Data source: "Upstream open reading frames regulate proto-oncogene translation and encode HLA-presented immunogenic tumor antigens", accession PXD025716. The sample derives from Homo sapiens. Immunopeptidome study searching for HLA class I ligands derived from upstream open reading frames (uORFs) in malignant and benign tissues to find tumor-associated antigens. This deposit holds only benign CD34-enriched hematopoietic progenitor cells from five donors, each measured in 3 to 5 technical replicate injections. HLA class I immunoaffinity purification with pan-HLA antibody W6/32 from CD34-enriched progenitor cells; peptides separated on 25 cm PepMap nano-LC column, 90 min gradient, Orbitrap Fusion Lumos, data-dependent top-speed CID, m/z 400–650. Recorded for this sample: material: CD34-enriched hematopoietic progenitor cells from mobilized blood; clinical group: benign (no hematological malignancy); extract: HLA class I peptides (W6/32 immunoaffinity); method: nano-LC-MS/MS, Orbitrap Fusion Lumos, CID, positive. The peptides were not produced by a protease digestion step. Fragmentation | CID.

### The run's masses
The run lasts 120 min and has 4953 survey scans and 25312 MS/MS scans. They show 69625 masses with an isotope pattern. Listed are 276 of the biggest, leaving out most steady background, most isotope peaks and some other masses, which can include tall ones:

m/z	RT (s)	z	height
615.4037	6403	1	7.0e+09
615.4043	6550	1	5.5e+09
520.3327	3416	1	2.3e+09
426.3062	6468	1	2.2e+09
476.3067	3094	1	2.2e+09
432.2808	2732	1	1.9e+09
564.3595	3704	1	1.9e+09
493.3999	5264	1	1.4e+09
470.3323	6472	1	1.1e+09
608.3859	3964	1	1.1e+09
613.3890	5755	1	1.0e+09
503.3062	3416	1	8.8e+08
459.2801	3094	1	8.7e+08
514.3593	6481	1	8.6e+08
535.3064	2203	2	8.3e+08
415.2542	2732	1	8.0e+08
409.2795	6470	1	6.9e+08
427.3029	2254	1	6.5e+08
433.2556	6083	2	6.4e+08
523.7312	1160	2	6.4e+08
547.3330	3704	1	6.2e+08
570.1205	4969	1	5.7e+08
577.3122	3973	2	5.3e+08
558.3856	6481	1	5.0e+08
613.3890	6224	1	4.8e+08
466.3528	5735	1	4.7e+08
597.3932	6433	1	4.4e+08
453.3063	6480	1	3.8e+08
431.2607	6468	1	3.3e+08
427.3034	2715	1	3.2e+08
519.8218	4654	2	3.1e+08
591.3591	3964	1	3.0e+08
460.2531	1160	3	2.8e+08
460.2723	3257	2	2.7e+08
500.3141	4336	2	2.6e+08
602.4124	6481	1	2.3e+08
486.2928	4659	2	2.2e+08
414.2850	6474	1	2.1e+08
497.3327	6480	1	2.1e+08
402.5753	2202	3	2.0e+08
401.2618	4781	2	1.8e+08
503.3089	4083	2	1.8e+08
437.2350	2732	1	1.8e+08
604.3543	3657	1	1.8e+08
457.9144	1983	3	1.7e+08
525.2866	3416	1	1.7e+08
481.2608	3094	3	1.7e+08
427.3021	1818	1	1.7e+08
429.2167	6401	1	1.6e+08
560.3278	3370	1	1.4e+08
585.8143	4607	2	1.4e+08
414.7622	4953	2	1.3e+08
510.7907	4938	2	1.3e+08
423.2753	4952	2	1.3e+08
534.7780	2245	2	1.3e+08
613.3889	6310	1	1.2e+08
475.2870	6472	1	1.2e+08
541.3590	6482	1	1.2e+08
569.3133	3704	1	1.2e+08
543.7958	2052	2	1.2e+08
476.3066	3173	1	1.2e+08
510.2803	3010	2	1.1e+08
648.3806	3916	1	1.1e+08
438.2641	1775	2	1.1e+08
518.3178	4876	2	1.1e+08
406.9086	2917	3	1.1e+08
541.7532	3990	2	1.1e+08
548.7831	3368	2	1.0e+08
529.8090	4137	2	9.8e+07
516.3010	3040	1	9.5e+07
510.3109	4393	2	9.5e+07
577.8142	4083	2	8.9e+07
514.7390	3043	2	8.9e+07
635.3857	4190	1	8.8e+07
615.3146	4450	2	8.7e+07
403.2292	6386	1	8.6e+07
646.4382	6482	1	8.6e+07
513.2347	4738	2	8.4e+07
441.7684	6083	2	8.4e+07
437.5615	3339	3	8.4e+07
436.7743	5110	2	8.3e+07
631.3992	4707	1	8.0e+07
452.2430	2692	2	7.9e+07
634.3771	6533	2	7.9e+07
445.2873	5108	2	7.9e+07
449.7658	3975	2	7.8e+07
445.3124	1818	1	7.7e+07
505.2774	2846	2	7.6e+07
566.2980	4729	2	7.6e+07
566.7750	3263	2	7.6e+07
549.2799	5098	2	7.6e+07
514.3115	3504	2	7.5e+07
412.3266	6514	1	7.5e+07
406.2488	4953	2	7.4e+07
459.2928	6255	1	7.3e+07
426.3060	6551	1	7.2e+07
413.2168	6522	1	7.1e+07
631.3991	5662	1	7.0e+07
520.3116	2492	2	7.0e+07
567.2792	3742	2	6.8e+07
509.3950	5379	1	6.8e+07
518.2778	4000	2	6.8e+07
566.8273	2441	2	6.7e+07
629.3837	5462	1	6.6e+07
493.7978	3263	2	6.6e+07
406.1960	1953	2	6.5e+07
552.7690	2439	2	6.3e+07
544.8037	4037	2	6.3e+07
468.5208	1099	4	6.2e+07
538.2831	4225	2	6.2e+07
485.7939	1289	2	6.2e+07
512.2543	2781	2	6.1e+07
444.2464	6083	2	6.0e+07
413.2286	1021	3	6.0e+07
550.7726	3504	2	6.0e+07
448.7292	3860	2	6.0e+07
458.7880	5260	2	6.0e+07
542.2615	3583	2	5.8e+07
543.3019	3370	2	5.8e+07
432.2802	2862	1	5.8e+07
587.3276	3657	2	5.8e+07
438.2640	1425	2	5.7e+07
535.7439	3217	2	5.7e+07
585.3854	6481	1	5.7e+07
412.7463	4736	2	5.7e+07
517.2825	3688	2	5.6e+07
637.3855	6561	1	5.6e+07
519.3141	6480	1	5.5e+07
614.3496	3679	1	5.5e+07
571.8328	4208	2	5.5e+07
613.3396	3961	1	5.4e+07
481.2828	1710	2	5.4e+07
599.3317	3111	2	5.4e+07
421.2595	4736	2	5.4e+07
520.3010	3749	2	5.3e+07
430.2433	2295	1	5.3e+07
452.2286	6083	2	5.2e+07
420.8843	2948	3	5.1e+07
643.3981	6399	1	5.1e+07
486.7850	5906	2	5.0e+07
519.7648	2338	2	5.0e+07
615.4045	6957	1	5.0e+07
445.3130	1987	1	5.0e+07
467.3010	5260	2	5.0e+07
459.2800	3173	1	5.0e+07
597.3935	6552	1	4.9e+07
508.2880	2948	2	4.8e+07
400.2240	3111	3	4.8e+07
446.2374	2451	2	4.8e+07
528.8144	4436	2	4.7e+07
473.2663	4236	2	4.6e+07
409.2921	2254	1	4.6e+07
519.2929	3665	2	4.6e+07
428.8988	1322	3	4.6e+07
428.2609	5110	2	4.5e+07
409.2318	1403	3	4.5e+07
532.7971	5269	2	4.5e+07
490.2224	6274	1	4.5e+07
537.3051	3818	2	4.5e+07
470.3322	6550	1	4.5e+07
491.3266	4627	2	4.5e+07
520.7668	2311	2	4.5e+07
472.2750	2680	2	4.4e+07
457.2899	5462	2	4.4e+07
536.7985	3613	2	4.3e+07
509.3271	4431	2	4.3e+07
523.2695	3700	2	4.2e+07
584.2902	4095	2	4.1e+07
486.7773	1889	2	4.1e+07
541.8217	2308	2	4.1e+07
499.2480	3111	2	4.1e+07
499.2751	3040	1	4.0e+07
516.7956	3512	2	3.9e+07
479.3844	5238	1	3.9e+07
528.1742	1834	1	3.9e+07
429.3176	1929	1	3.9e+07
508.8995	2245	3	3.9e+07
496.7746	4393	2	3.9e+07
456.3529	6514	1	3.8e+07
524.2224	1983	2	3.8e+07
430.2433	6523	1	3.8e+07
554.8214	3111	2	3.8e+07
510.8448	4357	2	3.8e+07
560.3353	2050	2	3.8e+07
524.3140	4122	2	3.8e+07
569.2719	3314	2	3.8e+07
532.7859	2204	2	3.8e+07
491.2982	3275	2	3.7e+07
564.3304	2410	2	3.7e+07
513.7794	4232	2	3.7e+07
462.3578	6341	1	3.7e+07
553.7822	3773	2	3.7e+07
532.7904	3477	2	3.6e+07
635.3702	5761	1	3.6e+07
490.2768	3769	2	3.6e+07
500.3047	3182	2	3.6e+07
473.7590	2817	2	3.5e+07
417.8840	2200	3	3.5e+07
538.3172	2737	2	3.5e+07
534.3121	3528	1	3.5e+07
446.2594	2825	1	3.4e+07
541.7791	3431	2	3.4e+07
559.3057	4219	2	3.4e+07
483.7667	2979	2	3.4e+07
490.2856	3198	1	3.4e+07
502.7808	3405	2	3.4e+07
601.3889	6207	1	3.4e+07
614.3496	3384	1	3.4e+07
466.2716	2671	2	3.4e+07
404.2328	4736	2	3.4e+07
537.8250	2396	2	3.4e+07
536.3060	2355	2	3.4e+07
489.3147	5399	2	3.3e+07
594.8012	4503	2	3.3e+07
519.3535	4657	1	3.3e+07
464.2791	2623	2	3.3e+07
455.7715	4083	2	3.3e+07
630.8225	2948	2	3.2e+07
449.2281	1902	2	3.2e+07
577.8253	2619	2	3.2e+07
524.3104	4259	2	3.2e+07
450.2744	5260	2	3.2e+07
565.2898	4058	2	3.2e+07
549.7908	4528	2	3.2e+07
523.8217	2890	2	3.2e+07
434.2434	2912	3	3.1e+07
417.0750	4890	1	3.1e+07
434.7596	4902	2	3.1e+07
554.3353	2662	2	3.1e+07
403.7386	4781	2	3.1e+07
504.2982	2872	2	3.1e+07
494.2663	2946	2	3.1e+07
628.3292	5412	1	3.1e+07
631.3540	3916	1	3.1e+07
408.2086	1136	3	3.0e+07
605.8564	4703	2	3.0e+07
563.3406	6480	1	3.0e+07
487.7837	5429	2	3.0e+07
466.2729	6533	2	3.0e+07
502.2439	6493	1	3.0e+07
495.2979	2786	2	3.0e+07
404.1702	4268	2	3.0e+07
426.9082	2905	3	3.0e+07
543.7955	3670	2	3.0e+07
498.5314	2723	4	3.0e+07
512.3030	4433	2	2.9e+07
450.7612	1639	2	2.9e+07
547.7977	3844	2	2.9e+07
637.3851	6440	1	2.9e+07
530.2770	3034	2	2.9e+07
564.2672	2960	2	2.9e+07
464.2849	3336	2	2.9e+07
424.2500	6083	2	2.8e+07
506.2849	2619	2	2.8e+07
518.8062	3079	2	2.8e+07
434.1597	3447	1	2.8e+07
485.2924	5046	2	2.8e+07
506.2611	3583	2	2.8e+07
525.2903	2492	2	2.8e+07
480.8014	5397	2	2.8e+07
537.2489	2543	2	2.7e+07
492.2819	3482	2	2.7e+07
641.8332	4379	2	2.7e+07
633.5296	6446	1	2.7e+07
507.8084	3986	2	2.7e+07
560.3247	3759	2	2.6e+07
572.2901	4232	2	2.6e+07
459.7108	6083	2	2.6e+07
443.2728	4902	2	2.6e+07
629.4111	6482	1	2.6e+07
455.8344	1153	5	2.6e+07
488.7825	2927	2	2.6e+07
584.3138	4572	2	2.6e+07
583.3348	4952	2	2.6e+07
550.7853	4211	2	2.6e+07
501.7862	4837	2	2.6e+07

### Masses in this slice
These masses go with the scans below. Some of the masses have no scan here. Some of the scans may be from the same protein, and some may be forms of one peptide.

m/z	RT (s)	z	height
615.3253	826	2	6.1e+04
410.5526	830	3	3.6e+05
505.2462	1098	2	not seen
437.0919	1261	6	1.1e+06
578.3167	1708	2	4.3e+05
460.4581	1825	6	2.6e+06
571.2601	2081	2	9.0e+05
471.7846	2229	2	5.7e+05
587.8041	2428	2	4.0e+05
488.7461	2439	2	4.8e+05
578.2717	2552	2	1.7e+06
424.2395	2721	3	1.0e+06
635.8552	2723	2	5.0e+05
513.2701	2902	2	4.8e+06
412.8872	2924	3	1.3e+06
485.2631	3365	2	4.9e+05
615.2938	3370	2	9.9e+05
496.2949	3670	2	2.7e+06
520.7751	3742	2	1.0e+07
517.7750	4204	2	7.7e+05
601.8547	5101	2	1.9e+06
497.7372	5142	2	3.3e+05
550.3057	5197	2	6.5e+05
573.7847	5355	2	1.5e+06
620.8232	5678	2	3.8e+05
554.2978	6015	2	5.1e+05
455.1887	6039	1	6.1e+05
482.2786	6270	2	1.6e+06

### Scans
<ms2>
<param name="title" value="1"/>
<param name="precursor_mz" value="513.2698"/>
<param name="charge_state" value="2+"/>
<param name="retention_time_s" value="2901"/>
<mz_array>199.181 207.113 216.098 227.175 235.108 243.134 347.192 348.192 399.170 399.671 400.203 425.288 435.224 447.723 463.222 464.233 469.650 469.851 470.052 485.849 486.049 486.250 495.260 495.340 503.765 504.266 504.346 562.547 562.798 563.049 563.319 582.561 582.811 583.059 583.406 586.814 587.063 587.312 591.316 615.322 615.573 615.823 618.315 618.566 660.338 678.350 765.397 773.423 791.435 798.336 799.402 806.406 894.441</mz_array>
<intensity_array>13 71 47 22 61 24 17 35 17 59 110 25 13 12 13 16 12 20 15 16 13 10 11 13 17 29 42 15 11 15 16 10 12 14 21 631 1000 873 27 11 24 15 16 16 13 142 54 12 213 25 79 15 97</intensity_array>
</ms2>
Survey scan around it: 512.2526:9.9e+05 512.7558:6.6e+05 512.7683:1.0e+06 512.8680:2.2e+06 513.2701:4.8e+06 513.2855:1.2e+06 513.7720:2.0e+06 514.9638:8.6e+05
Peak assignments:
m/z 207.113: a2
m/z 235.108: b2
m/z 243.134: y2-H2O
m/z 348.192: b3
m/z 435.224: b4
m/z 447.723: b8^2
m/z 463.222: y4
m/z 504.266: p-H2O^2
m/z 563.319: b5
m/z 591.316: y5
m/z 660.338: y6-H2O
m/z 678.350: y6
m/z 765.397: b7
m/z 773.423: y7-H2O
m/z 791.435: y7
m/z 894.441: b8
Best match: AYLSKAMEI
Confidence in the match: 0.99

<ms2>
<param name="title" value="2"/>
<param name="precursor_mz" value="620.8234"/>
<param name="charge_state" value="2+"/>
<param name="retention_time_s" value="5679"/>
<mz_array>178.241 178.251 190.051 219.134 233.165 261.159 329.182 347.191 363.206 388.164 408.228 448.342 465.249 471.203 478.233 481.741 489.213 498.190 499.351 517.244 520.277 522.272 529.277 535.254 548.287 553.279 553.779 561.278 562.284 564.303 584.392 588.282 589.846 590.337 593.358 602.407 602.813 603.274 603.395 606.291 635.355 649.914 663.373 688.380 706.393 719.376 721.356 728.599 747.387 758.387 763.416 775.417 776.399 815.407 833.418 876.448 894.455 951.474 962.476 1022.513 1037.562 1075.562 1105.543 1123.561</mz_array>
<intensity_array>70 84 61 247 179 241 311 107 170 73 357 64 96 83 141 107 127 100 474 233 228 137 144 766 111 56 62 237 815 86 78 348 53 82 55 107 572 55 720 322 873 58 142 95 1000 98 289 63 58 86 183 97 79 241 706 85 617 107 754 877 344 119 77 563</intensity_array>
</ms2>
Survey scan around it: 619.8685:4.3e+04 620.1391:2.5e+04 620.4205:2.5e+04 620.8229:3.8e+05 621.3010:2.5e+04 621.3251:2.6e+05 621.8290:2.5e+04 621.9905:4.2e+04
Peak assignments:
m/z 219.134: y2
m/z 233.165: a2
m/z 261.159: b2
m/z 329.182: y4-H2O
m/z 347.191: y4
m/z 408.228: b3
m/z 465.249: b4
m/z 478.233: y5
m/z 517.244: y6-H2O
m/z 522.272: b5
m/z 535.254: y6
m/z 588.282: y7-H2O
m/z 606.291: y7
m/z 635.355: b6
m/z 688.380: b7-H2O
m/z 706.393: b7
m/z 719.376: y8
m/z 758.387: y9-H2O
m/z 763.416: b8
m/z 776.399: y9
m/z 815.407: y10-H2O
m/z 833.418: y10
m/z 876.448: b9-H2O
m/z 894.455: b9
m/z 951.474: b10
m/z 962.476: y11-H2O
m/z 1022.513: b11
m/z 1075.562: y12-H2O
m/z 1105.543: b12-H2O
m/z 1123.561: b12
Best match: FLFGGLAGMGATV
Confidence in the match: 0.99

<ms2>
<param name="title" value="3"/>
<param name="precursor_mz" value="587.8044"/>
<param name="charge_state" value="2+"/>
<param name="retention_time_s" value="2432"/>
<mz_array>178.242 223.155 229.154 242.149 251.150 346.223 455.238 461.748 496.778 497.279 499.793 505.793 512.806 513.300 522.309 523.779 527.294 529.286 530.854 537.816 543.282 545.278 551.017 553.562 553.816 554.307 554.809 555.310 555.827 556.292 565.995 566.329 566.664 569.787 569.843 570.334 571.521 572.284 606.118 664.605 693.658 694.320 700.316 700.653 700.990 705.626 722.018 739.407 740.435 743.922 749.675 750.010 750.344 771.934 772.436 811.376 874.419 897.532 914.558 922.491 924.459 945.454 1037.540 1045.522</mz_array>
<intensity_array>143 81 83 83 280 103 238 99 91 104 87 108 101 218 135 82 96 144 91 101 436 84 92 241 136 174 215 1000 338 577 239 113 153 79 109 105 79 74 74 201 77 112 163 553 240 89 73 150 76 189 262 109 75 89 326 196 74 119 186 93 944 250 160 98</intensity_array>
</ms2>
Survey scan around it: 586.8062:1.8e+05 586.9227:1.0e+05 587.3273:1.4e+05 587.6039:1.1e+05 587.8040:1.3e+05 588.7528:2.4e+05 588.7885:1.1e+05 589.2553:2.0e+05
Peak assignments:
m/z 223.155: a2
m/z 251.150: b2
m/z 346.223: b3-H2O
m/z 461.748: b7^2
m/z 543.282: b8^2
m/z 811.376: y6
m/z 922.491: b7
m/z 924.459: y7
m/z 1037.540: y8
Best match: HLLERSWYA
Confidence in the match: 0.95

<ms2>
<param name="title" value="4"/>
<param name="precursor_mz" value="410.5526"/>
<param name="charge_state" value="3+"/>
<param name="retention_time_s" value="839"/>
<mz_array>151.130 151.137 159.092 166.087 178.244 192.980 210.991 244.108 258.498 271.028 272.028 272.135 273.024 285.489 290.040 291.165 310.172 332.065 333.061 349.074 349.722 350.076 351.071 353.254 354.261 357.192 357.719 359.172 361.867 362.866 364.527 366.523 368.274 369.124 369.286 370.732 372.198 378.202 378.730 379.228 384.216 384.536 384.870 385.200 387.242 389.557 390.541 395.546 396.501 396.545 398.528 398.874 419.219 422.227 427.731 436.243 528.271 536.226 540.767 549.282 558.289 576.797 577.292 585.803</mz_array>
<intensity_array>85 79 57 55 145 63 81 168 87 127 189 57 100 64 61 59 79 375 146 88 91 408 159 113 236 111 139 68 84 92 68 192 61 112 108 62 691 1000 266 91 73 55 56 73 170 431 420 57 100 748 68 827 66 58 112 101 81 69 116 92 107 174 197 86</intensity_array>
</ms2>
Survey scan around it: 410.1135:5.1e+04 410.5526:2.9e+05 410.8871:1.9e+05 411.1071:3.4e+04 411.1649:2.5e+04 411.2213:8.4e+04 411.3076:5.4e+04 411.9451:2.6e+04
Peak assignments:
m/z 159.092: imm. W
m/z 359.172: y3
m/z 378.730: b5^2
m/z 427.731: b6-NH3^2
m/z 436.243: b6^2
m/z 528.271: y8-H2O^2
m/z 549.282: b8-NH3^2
Best match: RRMRRDGWP
Confidence in the match: 0.80
Lower-ranked matches: none of these (0.20)

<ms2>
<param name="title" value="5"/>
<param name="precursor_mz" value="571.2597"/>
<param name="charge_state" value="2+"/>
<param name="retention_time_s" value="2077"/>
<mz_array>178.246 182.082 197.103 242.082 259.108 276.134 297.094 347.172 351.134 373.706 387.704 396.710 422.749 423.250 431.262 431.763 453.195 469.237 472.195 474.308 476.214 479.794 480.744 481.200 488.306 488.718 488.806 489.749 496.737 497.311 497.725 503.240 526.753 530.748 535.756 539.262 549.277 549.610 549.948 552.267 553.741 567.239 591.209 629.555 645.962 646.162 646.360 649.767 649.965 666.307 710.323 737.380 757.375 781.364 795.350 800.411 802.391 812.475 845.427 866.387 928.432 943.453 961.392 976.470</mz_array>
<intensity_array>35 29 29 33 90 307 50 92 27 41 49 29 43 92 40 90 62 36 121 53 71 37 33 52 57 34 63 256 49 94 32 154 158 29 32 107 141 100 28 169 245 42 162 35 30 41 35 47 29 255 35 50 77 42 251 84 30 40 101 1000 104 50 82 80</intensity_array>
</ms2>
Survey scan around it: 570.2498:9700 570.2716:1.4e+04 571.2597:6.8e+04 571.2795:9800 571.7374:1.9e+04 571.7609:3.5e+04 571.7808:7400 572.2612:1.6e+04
Peak assignments:
m/z 259.108: b2-NH3
m/z 276.134: b2
m/z 297.094: y2
m/z 347.172: b3
m/z 453.195: y3
m/z 476.214: b4
m/z 488.718: y8-H2O^2
m/z 497.725: y8^2
m/z 503.240: y4-CH4SO
m/z 539.262: p-CH4SO^2
m/z 567.239: y4
m/z 666.307: y5
m/z 795.350: y6
m/z 802.391: y7-CH4SO
m/z 845.427: b7
m/z 866.387: y7
m/z 976.470: b8
Best match: FQAEVNRMM[+15.9949]
Confidence in the match: 0.70
Lower-ranked matches: FQAEVNRM[+15.9949]M (0.25)
The peaks do not settle the modification site.

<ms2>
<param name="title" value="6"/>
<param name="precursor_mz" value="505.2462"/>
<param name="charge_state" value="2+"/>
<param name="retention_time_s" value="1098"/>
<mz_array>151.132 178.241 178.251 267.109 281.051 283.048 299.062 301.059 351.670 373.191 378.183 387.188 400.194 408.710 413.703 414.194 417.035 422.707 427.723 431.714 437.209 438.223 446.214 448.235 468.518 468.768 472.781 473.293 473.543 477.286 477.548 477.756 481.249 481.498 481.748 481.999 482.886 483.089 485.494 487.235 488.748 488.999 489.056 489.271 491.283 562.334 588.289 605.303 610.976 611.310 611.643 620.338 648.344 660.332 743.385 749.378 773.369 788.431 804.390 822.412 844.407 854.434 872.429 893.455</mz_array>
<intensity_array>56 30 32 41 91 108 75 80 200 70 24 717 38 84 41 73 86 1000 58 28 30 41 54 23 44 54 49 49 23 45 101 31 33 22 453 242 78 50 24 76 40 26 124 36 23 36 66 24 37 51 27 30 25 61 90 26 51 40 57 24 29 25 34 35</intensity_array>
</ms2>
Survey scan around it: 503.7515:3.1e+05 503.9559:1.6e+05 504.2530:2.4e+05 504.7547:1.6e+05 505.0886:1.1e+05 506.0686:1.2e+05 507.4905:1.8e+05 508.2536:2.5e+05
Peak assignments:
m/z 267.109: b2
m/z 351.670: b6^2
m/z 378.183: b7-H2O^2
m/z 387.188: b7^2
m/z 413.703: b8-H2O^2
m/z 414.194: b8-NH3^2
m/z 422.707: b8^2
m/z 588.289: b5
m/z 743.385: y7
m/z 773.369: b7
m/z 844.407: b8
m/z 872.429: y8
Best match: HEIAHNAAF
Confidence in the match: 0.99

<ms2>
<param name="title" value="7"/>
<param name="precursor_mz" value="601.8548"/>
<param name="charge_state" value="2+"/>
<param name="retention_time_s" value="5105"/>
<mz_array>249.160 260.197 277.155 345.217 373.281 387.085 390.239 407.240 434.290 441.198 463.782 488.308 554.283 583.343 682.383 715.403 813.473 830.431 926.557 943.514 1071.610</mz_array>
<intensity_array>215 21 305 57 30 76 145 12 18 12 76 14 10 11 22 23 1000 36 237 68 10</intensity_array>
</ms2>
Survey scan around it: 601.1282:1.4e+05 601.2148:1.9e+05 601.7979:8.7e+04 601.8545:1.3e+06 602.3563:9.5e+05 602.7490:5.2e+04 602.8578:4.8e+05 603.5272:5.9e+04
Peak assignments:
m/z 249.160: a2
m/z 260.197: y2
m/z 277.155: b2
m/z 373.281: y3
m/z 390.239: b3
m/z 407.240: y7^2
m/z 441.198: int(PDID)
m/z 463.782: y8^2
m/z 488.308: y4
m/z 554.283: int(PDIDL)
m/z 715.403: b6
m/z 813.473: y7
m/z 830.431: b7
m/z 926.557: y8
m/z 943.514: b8
m/z 1071.610: b9
Best match: YLIPDIDLKL
Confidence in the match: 0.99

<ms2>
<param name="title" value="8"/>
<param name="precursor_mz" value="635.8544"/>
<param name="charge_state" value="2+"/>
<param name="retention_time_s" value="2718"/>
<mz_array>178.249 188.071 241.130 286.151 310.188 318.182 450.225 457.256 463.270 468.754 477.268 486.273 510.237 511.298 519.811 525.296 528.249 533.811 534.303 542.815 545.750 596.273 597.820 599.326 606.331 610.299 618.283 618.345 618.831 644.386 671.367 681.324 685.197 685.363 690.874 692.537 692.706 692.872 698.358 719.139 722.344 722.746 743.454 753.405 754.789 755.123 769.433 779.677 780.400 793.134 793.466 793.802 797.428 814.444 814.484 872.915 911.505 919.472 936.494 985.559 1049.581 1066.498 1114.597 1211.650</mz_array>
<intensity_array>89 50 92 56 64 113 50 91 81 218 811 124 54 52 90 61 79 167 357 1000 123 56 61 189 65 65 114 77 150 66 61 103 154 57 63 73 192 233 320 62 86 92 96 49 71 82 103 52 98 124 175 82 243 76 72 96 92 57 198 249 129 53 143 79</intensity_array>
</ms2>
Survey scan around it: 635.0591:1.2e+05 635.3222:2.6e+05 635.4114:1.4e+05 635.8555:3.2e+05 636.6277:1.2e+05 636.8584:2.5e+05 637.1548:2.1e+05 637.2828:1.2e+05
Peak assignments:
m/z 286.151: b2
m/z 318.182: y2
m/z 457.256: y3-NH3
m/z 468.754: b9-NH3^2
m/z 477.268: b9^2
m/z 510.237: b5-H2O
m/z 525.296: b10-NH3^2
m/z 528.249: b5
m/z 533.811: b10^2
m/z 610.299: b6-NH3
m/z 644.386: y5
m/z 681.324: b7-NH3
m/z 698.358: b7
m/z 743.454: y6
m/z 769.433: a8
m/z 780.400: b8-NH3
m/z 797.428: b8
m/z 814.484: y7
m/z 911.505: y8-NH3
m/z 936.494: b9-NH3
m/z 985.559: y9
m/z 1049.581: b10-NH3
m/z 1114.597: y10
Best match: REGNAVAVRLW
Confidence in the match: 0.99

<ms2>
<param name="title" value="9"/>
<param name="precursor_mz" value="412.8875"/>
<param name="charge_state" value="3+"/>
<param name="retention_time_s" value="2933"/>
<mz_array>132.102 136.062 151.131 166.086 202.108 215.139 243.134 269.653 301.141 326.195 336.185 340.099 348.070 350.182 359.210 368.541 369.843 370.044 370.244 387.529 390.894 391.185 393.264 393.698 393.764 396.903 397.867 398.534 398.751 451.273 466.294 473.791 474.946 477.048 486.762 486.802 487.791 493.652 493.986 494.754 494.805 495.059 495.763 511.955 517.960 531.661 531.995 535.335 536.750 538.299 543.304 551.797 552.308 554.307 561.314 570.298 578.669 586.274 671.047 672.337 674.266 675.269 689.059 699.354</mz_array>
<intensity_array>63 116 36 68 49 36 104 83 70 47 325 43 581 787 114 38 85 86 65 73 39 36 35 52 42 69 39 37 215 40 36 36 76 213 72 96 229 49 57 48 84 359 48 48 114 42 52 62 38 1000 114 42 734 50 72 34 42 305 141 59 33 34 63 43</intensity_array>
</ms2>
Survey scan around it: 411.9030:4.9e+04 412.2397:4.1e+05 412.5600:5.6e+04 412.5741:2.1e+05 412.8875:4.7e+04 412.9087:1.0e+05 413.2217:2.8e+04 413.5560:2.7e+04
Peak assignments:
m/z 269.653: y4^2
m/z 326.195: y5^2
m/z 350.182: b5^2
m/z 393.698: b6^2
m/z 538.299: y4
m/z 586.274: b4
m/z 699.354: b5
Best match: RENWISLRY
Confidence in the match: 0.90

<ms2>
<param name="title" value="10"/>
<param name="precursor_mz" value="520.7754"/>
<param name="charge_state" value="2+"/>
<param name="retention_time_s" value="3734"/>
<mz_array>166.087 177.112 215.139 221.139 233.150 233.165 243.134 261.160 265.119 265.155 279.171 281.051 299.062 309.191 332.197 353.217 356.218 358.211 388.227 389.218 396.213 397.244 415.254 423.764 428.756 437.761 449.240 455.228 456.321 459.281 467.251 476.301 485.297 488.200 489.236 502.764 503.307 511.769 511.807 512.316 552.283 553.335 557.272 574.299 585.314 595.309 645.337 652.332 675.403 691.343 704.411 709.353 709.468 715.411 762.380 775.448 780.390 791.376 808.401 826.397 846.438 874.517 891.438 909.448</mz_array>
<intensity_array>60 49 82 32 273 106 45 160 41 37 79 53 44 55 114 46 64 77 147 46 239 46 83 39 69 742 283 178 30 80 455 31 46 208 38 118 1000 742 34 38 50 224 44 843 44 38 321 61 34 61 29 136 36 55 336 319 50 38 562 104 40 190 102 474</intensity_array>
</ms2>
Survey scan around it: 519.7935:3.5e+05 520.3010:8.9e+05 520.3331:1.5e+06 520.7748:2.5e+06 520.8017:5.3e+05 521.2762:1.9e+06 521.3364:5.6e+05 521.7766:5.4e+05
Peak assignments:
m/z 215.139: y2-H2O
m/z 233.150: y2
m/z 233.165: a2
m/z 261.160: b2
m/z 265.119: int(YT)
m/z 332.197: b3
m/z 389.218: b4
m/z 396.213: y3
m/z 449.240: y4-H2O
m/z 467.251: y4
m/z 511.769: p-H2O^2
m/z 557.272: b6-NH3
m/z 574.299: b6
m/z 595.309: y5
m/z 645.337: b7
m/z 652.332: y6
m/z 691.343: y7-H2O
m/z 709.353: y7
m/z 762.380: y8-H2O
m/z 780.390: y8
m/z 791.376: b8-NH3
m/z 808.401: b8
m/z 891.438: b9-H2O
m/z 909.448: b9
Best match: IFAGGQAYTI
Confidence in the match: 0.99

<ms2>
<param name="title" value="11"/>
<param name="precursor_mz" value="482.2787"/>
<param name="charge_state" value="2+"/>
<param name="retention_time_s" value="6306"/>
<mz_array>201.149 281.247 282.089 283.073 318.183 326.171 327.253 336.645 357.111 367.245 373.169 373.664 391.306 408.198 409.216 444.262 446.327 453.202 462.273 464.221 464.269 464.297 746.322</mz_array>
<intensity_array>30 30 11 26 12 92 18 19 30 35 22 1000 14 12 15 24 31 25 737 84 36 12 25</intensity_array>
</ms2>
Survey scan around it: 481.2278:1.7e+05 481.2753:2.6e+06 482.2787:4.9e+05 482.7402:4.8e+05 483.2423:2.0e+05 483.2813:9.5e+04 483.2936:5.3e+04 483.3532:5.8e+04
Peak assignments: no assignments
Best match: no peptide assigned

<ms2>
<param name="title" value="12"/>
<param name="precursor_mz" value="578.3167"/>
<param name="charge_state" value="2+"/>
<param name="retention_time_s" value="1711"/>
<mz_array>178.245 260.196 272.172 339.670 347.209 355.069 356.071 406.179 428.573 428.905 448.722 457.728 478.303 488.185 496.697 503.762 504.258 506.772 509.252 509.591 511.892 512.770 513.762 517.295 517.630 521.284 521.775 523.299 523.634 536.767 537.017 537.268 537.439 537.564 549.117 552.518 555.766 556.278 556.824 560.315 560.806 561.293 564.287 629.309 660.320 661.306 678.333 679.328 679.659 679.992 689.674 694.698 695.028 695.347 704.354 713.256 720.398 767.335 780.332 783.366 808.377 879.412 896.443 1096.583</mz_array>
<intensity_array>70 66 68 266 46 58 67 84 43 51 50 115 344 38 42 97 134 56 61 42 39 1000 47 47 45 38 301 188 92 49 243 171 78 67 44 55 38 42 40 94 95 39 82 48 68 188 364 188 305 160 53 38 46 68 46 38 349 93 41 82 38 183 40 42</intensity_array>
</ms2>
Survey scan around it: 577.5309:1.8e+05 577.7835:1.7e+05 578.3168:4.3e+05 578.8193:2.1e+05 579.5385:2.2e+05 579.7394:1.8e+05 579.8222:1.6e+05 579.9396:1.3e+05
Peak assignments:
m/z 260.196: y2
m/z 339.670: b5^2
m/z 347.209: int(FAK)
m/z 448.722: b7^2
m/z 478.303: y4
m/z 503.762: b8-H2O^2
m/z 504.258: b8-NH3^2
m/z 512.770: b8^2
m/z 660.320: b5-H2O
m/z 661.306: b5-NH3
m/z 678.333: b5
m/z 808.377: b6-NH3
m/z 879.412: b7-NH3
m/z 896.443: b7
Best match: RRYSDFAKL
Confidence in the match: 0.90

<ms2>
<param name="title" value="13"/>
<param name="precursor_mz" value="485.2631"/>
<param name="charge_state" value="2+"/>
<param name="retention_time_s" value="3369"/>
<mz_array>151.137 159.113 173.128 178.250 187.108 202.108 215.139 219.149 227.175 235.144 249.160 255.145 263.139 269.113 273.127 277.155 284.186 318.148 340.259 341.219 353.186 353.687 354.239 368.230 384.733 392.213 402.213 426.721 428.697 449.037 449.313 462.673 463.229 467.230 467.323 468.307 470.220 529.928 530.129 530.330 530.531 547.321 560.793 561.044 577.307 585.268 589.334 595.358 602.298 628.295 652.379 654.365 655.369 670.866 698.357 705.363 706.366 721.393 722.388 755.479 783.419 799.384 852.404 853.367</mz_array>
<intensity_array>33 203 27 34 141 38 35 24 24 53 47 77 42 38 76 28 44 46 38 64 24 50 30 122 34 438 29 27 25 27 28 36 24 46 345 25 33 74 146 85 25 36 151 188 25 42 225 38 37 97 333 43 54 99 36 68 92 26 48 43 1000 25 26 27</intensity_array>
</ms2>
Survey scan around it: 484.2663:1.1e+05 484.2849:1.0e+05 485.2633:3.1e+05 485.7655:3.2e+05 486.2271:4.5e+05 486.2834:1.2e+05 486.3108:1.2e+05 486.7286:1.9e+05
Peak assignments:
m/z 159.113: a2
m/z 187.108: b2
m/z 227.175: int(II)
m/z 255.145: y2
m/z 318.148: b3
m/z 341.219: int(NII)
m/z 368.230: y3
m/z 392.213: y7^2
m/z 426.721: b8^2
m/z 585.268: b6-NH3
m/z 595.358: y5
m/z 602.298: b6
m/z 652.379: y6
m/z 698.357: b7-NH3
m/z 783.419: y7
Best match: SVMGNIIHV
Confidence in the match: 0.99

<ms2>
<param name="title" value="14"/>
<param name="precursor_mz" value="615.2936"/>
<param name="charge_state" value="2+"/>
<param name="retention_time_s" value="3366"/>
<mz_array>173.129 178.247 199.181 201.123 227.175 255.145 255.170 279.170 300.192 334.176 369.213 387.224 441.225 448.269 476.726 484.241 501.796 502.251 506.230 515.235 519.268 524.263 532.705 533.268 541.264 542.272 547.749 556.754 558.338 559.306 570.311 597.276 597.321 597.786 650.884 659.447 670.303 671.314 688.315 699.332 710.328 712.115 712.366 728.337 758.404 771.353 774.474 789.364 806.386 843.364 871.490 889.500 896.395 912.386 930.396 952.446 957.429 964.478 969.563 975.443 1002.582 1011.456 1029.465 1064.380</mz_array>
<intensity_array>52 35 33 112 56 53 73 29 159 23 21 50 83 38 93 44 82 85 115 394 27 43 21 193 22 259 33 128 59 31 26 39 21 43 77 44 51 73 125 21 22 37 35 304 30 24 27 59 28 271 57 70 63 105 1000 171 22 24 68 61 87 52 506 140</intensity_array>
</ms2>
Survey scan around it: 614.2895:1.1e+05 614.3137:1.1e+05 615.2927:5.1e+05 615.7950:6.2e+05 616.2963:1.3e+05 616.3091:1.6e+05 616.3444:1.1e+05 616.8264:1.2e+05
Peak assignments:
m/z 173.129: a2
m/z 201.123: b2
m/z 255.145: y2
m/z 300.192: b3
m/z 369.213: b4-H2O
m/z 387.224: b4
m/z 441.225: y3
m/z 484.241: b5-H2O
m/z 502.251: b5
m/z 506.230: y9-H2O^2
m/z 515.235: y9^2
m/z 524.263: y4-H2O
m/z 541.264: b6-H2O
m/z 542.272: y4
m/z 547.749: b10-H2O^2
m/z 556.754: b10^2
m/z 670.303: b7-H2O
m/z 671.314: y5
m/z 688.315: b7
m/z 710.328: y6-H2O
m/z 728.337: y6
m/z 771.353: b8-H2O
m/z 789.364: b8
m/z 843.364: y7
m/z 912.386: y8-H2O
m/z 930.396: y8
m/z 957.429: b9-H2O
m/z 975.443: b9
m/z 1011.456: y9-H2O
m/z 1029.465: y9
Best match: SLVSDGETWHV
Confidence in the match: 0.99

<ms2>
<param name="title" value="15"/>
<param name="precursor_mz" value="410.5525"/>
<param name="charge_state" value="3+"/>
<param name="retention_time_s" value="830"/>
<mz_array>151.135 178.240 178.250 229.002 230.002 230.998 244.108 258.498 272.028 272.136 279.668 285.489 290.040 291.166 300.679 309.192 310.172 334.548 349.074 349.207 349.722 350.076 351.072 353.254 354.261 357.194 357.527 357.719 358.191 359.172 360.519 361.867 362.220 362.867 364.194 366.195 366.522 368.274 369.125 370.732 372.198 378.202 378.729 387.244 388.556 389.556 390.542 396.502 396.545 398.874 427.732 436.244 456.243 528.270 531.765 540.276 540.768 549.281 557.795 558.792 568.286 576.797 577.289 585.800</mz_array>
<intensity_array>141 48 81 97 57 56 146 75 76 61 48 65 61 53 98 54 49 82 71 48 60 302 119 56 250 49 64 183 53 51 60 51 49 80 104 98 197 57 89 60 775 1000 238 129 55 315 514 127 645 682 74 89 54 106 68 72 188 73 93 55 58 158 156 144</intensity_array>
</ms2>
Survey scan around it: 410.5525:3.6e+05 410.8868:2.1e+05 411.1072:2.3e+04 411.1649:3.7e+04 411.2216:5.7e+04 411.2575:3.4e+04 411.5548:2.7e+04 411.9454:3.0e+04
Peak assignments:
m/z 300.679: b4^2
m/z 359.172: y3
m/z 378.729: b5^2
m/z 427.732: b6-NH3^2
m/z 436.244: b6^2
m/z 456.243: b7-NH3^2
m/z 528.270: y8-H2O^2
m/z 549.281: b8-NH3^2
m/z 557.795: b8^2
Best match: RRMRRDGWP
Confidence in the match: 0.90

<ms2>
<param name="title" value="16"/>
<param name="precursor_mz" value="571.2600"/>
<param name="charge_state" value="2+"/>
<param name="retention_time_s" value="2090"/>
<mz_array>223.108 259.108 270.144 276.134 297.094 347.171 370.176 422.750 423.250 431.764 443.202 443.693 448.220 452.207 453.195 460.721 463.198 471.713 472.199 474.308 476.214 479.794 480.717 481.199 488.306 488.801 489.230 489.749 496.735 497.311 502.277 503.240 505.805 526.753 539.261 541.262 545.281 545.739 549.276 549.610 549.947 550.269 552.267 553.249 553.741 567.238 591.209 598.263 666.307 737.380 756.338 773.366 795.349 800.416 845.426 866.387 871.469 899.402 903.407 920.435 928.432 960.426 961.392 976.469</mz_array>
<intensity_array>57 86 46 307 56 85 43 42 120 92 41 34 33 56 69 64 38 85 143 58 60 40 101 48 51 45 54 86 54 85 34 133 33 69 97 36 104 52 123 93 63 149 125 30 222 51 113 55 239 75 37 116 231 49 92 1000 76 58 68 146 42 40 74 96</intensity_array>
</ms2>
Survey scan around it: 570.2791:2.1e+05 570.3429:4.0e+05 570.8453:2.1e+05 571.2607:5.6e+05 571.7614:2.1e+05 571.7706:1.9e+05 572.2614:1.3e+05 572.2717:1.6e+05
Peak assignments:
m/z 259.108: b2-NH3
m/z 276.134: b2
m/z 297.094: y2
m/z 347.171: b3
m/z 448.220: a4
m/z 453.195: y3
m/z 476.214: b4
m/z 503.240: y4-CH4SO
m/z 539.261: p-CH4SO^2
m/z 567.238: y4
m/z 666.307: y5
m/z 795.349: y6
m/z 845.426: b7
m/z 866.387: y7
m/z 976.469: b8
Best match: FQAEVNRMM[+15.9949]
Confidence in the match: 0.65
Lower-ranked matches: FQAEVNRM[+15.9949]M (0.30)
The peaks do not settle the modification site.

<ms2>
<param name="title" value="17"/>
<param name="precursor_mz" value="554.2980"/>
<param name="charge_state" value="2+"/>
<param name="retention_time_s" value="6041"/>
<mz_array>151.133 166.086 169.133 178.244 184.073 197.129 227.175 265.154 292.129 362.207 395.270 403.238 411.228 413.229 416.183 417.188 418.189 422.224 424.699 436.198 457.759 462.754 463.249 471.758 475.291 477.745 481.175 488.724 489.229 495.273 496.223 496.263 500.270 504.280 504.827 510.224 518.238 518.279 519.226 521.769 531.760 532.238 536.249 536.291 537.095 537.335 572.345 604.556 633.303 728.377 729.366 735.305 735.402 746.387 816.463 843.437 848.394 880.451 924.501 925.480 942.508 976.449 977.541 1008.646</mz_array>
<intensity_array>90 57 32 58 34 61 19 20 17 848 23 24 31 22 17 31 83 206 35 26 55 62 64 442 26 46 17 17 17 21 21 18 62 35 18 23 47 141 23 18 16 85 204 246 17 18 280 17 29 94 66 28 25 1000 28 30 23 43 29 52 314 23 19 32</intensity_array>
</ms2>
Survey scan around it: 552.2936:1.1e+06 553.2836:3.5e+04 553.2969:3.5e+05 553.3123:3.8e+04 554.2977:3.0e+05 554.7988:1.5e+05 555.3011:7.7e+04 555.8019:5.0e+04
Peak assignments:
m/z 166.086: y1
m/z 169.133: int(PV-CO)
m/z 197.129: int(PV)
m/z 265.154: y2
m/z 292.129: b2
m/z 362.207: y3
m/z 475.291: y4
m/z 518.238: b4-H2O
m/z 519.226: b4-NH3
m/z 536.249: b4
m/z 572.345: y5
m/z 633.303: b5
m/z 728.377: b6-H2O
m/z 729.366: b6-NH3
m/z 746.387: b6
m/z 816.463: y7
m/z 843.437: b7
m/z 924.501: b8-H2O
m/z 925.480: b8-NH3
m/z 942.508: b8
Best match: QYPFPLPVF
Confidence in the match: 0.99

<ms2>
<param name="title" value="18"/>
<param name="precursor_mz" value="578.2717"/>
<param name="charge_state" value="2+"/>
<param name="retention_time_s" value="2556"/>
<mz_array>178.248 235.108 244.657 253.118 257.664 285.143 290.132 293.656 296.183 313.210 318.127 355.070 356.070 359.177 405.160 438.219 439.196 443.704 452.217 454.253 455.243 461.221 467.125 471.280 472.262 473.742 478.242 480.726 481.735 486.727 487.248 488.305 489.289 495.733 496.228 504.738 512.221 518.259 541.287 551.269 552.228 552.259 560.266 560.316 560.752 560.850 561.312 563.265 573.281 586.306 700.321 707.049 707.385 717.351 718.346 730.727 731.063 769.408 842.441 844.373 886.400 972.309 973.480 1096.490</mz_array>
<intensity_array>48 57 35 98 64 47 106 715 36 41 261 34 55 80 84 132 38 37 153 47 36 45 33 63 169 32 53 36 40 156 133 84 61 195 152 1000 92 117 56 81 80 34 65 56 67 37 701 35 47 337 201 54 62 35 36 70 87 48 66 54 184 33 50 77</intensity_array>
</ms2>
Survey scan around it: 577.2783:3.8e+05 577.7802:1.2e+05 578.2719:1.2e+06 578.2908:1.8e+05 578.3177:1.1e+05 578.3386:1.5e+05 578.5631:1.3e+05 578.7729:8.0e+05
Peak assignments:
m/z 235.108: y2-H2O
m/z 253.118: y2
m/z 285.143: b5-NH3^2
m/z 293.656: b5^2
m/z 296.183: b2-NH3
m/z 313.210: b2
m/z 359.177: b6^2
m/z 405.160: int(MWS)
m/z 439.196: y3
m/z 443.704: b7-NH3^2
m/z 452.217: b7^2
m/z 454.253: b4-NH3
m/z 471.280: b4
m/z 486.727: b8-H2O^2
m/z 495.733: b8^2
m/z 552.228: y4-H2O
m/z 586.306: b5
m/z 700.321: b6-NH3
m/z 717.351: b6
m/z 886.400: b7-NH3
Best match: RRSADMWSF
Confidence in the match: 0.99

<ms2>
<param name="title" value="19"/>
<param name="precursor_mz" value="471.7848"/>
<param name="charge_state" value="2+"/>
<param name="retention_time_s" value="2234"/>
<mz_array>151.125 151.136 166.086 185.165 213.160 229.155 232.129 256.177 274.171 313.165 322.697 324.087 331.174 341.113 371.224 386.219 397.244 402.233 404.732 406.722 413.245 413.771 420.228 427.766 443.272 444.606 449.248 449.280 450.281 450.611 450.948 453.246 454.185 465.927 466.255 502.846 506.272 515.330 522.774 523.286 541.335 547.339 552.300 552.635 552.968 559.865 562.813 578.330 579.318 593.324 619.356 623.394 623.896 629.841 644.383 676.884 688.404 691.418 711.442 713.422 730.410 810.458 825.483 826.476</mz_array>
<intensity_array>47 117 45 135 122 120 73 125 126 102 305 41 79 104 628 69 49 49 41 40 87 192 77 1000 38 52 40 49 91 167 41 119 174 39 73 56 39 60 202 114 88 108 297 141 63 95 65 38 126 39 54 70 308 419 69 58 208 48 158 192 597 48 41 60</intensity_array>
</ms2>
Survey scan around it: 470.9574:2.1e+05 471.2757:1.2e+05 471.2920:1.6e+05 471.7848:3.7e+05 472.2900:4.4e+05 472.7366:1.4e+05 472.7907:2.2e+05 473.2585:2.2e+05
Peak assignments:
m/z 185.165: a2
m/z 213.160: b2
m/z 232.129: y2
m/z 402.233: y4
m/z 404.732: b8-NH3^2
m/z 413.245: b8^2
m/z 541.335: b5
m/z 711.442: b7
m/z 730.410: y7
m/z 825.483: b8
Best match: LVKEAGLNV
Confidence in the match: 0.90
Probably mixed in: RVPPPPPIA/2 at m/z 472.29, with b2 256.177, y4 397.244, b4 450.281, b5 547.339, y7 688.404

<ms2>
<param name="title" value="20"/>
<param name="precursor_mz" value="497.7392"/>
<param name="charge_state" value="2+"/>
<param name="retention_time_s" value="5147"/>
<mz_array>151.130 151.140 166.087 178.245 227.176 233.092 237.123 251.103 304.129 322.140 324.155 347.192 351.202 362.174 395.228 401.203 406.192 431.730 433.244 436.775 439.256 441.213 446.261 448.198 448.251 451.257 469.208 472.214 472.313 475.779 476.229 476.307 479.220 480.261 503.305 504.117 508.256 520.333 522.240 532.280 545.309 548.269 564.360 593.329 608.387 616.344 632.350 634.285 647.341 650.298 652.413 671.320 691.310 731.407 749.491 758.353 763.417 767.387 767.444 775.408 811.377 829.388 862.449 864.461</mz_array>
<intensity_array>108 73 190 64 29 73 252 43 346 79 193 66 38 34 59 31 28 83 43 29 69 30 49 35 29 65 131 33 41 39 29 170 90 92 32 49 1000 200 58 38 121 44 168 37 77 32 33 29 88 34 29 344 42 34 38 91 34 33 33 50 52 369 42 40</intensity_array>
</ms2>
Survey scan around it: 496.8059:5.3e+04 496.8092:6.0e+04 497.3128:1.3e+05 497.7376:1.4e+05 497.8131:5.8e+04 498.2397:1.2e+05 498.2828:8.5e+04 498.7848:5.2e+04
Peak assignments:
m/z 166.087: y1
m/z 233.092: int(YS-H2O)
m/z 237.123: y2
m/z 251.103: int(YS)
m/z 304.129: int(YSA-H2O)
m/z 322.140: int(YSA)
m/z 324.155: y3
m/z 469.208: y4-H2O
m/z 480.261: a5
m/z 508.256: b5
m/z 634.285: y5
m/z 671.320: b6
m/z 691.310: y6
m/z 758.353: b7
m/z 811.377: b8-H2O
m/z 829.388: b8
Best match: FGVGFYSAF
Confidence in the match: 0.99

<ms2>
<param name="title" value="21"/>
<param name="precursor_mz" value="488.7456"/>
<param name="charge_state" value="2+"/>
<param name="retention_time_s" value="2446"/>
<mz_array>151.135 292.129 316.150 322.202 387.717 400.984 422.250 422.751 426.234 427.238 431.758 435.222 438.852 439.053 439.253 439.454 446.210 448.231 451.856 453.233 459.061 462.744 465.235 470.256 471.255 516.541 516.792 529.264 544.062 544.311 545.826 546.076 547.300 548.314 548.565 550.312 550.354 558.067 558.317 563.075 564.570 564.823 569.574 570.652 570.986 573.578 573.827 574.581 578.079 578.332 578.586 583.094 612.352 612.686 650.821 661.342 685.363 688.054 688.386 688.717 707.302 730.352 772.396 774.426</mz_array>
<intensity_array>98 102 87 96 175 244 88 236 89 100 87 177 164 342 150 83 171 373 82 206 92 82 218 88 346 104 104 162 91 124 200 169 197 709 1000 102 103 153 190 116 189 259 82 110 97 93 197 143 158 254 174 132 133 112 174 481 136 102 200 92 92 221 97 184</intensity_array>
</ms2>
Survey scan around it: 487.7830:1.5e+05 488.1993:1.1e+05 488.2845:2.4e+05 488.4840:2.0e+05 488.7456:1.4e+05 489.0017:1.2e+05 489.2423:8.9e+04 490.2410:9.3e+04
Peak assignments:
m/z 292.129: y2
m/z 316.150: b3
m/z 387.717: y6^2
m/z 448.231: y3
m/z 529.264: b5
m/z 547.300: y4
m/z 661.342: y5
m/z 685.363: b6
m/z 772.396: b7
m/z 774.426: y6
Best match: SDINVRSW
Confidence in the match: 0.99

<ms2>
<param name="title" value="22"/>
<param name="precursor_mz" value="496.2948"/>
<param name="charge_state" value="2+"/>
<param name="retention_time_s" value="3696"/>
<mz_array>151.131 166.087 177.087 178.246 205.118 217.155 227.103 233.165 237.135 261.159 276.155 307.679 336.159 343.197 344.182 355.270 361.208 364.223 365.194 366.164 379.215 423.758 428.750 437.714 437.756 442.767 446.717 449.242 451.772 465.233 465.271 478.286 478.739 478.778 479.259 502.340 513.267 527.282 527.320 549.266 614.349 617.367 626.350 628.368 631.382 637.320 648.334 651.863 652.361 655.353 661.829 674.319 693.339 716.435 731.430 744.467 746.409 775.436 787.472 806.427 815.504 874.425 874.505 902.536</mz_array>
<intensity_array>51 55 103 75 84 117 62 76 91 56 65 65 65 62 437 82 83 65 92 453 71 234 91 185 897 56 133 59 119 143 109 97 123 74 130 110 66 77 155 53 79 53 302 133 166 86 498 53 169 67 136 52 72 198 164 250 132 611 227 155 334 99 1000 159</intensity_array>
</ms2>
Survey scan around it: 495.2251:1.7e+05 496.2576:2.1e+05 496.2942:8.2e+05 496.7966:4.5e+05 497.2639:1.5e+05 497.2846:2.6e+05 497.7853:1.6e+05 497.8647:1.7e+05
Peak assignments:
m/z 177.087: y2
m/z 307.679: b5-NH3^2
m/z 343.197: y4-H2O
m/z 355.270: b3
m/z 361.208: y4
m/z 364.223: b6-NH3^2
m/z 442.767: b8-H2O^2
m/z 451.772: b8^2
m/z 502.340: b4
m/z 631.382: b5
m/z 637.320: y6
m/z 744.467: b6
m/z 815.504: b7
m/z 902.536: b8
Best match: KLLFEIASA
Confidence in the match: 0.99
Probably mixed in: FLKDLVASV/2 at m/z 496.29, with y2 205.118, b2 261.159, y3 276.155, b5 617.367, b6 716.435, y7 731.430, b7 787.472, b8 874.505

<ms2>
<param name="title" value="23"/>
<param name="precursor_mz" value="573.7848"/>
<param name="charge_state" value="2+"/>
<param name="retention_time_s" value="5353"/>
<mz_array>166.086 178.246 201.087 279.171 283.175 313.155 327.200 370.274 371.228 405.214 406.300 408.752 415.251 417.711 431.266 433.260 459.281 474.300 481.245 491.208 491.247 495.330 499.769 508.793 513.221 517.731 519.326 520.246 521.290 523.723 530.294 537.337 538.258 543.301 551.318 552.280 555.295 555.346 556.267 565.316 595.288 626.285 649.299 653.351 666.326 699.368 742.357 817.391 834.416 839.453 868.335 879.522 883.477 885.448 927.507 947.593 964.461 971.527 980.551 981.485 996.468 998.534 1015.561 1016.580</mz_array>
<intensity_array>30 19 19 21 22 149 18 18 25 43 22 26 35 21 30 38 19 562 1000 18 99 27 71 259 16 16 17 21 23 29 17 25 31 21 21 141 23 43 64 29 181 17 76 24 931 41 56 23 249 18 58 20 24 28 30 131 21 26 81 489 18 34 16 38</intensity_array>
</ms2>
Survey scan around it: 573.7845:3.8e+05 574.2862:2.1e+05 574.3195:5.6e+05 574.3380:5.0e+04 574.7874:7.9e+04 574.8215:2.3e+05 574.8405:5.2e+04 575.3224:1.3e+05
Peak assignments:
m/z 166.086: y1
m/z 313.155: y2
m/z 405.214: b3
m/z 481.245: y4
m/z 552.280: b4
m/z 595.288: y5
m/z 649.299: b5-NH3
m/z 666.326: b5
m/z 742.357: y6
m/z 817.391: b7-NH3
m/z 834.416: b7
m/z 964.461: b8-NH3
m/z 981.485: b8
Best match: LYQFNPAFF
Confidence in the match: 0.99
Probably mixed in: AEPLEIILHL/2 at m/z 574.34, with b2 201.087, y4 495.330, b6 653.351, b8 879.522, y8 947.593, b9 1016.580

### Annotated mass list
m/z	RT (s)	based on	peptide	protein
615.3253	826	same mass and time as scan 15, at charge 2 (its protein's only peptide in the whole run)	RRMRRDGWP	DDX17 (rests on one peptide)
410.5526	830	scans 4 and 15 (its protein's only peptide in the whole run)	RRMRRDGWP	DDX17 (rests on one peptide)
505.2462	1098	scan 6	HEIAHNAAF	DEGS1
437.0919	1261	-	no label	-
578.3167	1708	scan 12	RRYSDFAKL	SNX20
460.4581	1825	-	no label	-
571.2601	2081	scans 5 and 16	FQAEVNRMM[+15.9949] (site uncertain)	HSP90B1
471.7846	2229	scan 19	LVKEAGLNV	PHGDH
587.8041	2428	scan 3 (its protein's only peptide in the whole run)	HLLERSWYA	SYVN1 (rests on one peptide)
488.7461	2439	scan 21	SDINVRSW	TMEM131L
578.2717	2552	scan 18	RRSADMWSF	ILK
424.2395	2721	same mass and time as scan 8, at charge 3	REGNAVAVRLW	ILK
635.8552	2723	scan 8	REGNAVAVRLW	ILK
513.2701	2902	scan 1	AYLSKAMEI	RIOK1
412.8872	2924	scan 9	RENWISLRY	TMEM131L
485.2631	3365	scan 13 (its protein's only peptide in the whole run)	SVMGNIIHV	SETD1B (rests on one peptide)
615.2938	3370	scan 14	SLVSDGETWHV	PHGDH
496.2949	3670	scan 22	KLLFEIASA	SNX20
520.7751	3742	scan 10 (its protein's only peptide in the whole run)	IFAGGQAYTI	PCBP3 (rests on one peptide)
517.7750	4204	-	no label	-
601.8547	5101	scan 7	YLIPDIDLKL	SMARCC1
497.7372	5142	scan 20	FGVGFYSAF	HSP90B1 (or a close relative)
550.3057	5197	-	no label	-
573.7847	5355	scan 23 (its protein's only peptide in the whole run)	LYQFNPAFF	EIF3K (rests on one peptide)
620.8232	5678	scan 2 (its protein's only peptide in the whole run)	FLFGGLAGMGATV	SLC25A11 (rests on one peptide)
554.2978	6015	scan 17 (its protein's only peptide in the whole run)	QYPFPLPVF	NAF1 (rests on one peptide)
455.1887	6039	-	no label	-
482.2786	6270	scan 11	no label	-

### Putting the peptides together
- Scans 5, 16 and 20: 2 peptides of Endoplasmin (HSP90B1, P14625). These scans cover residues 78-86 and 195-203 of its 803 residues. 1 of the peptides could also come from a close relative.
- Scans 8 and 18: 2 peptides of Scaffold protein ILK (ILK, Q13418). These scans cover residues 9-19 and 370-378 of its 452 residues.
- Scans 9 and 21: 2 peptides of Transmembrane protein 131-like (TMEM131L, A2VDJ0). These scans cover residues 1026-1034 and 1251-1258 of its 1609 residues.
- Scans 12 and 22: 2 peptides of Sorting nexin-20 (SNX20, Q7Z614). These scans cover residues 75-83 and 115-123 of its 316 residues.
- Scans 14 and 19: 2 peptides of D-3-phosphoglycerate dehydrogenase (PHGDH, O43175). These scans cover residues 396-404 and 498-508 of its 533 residues.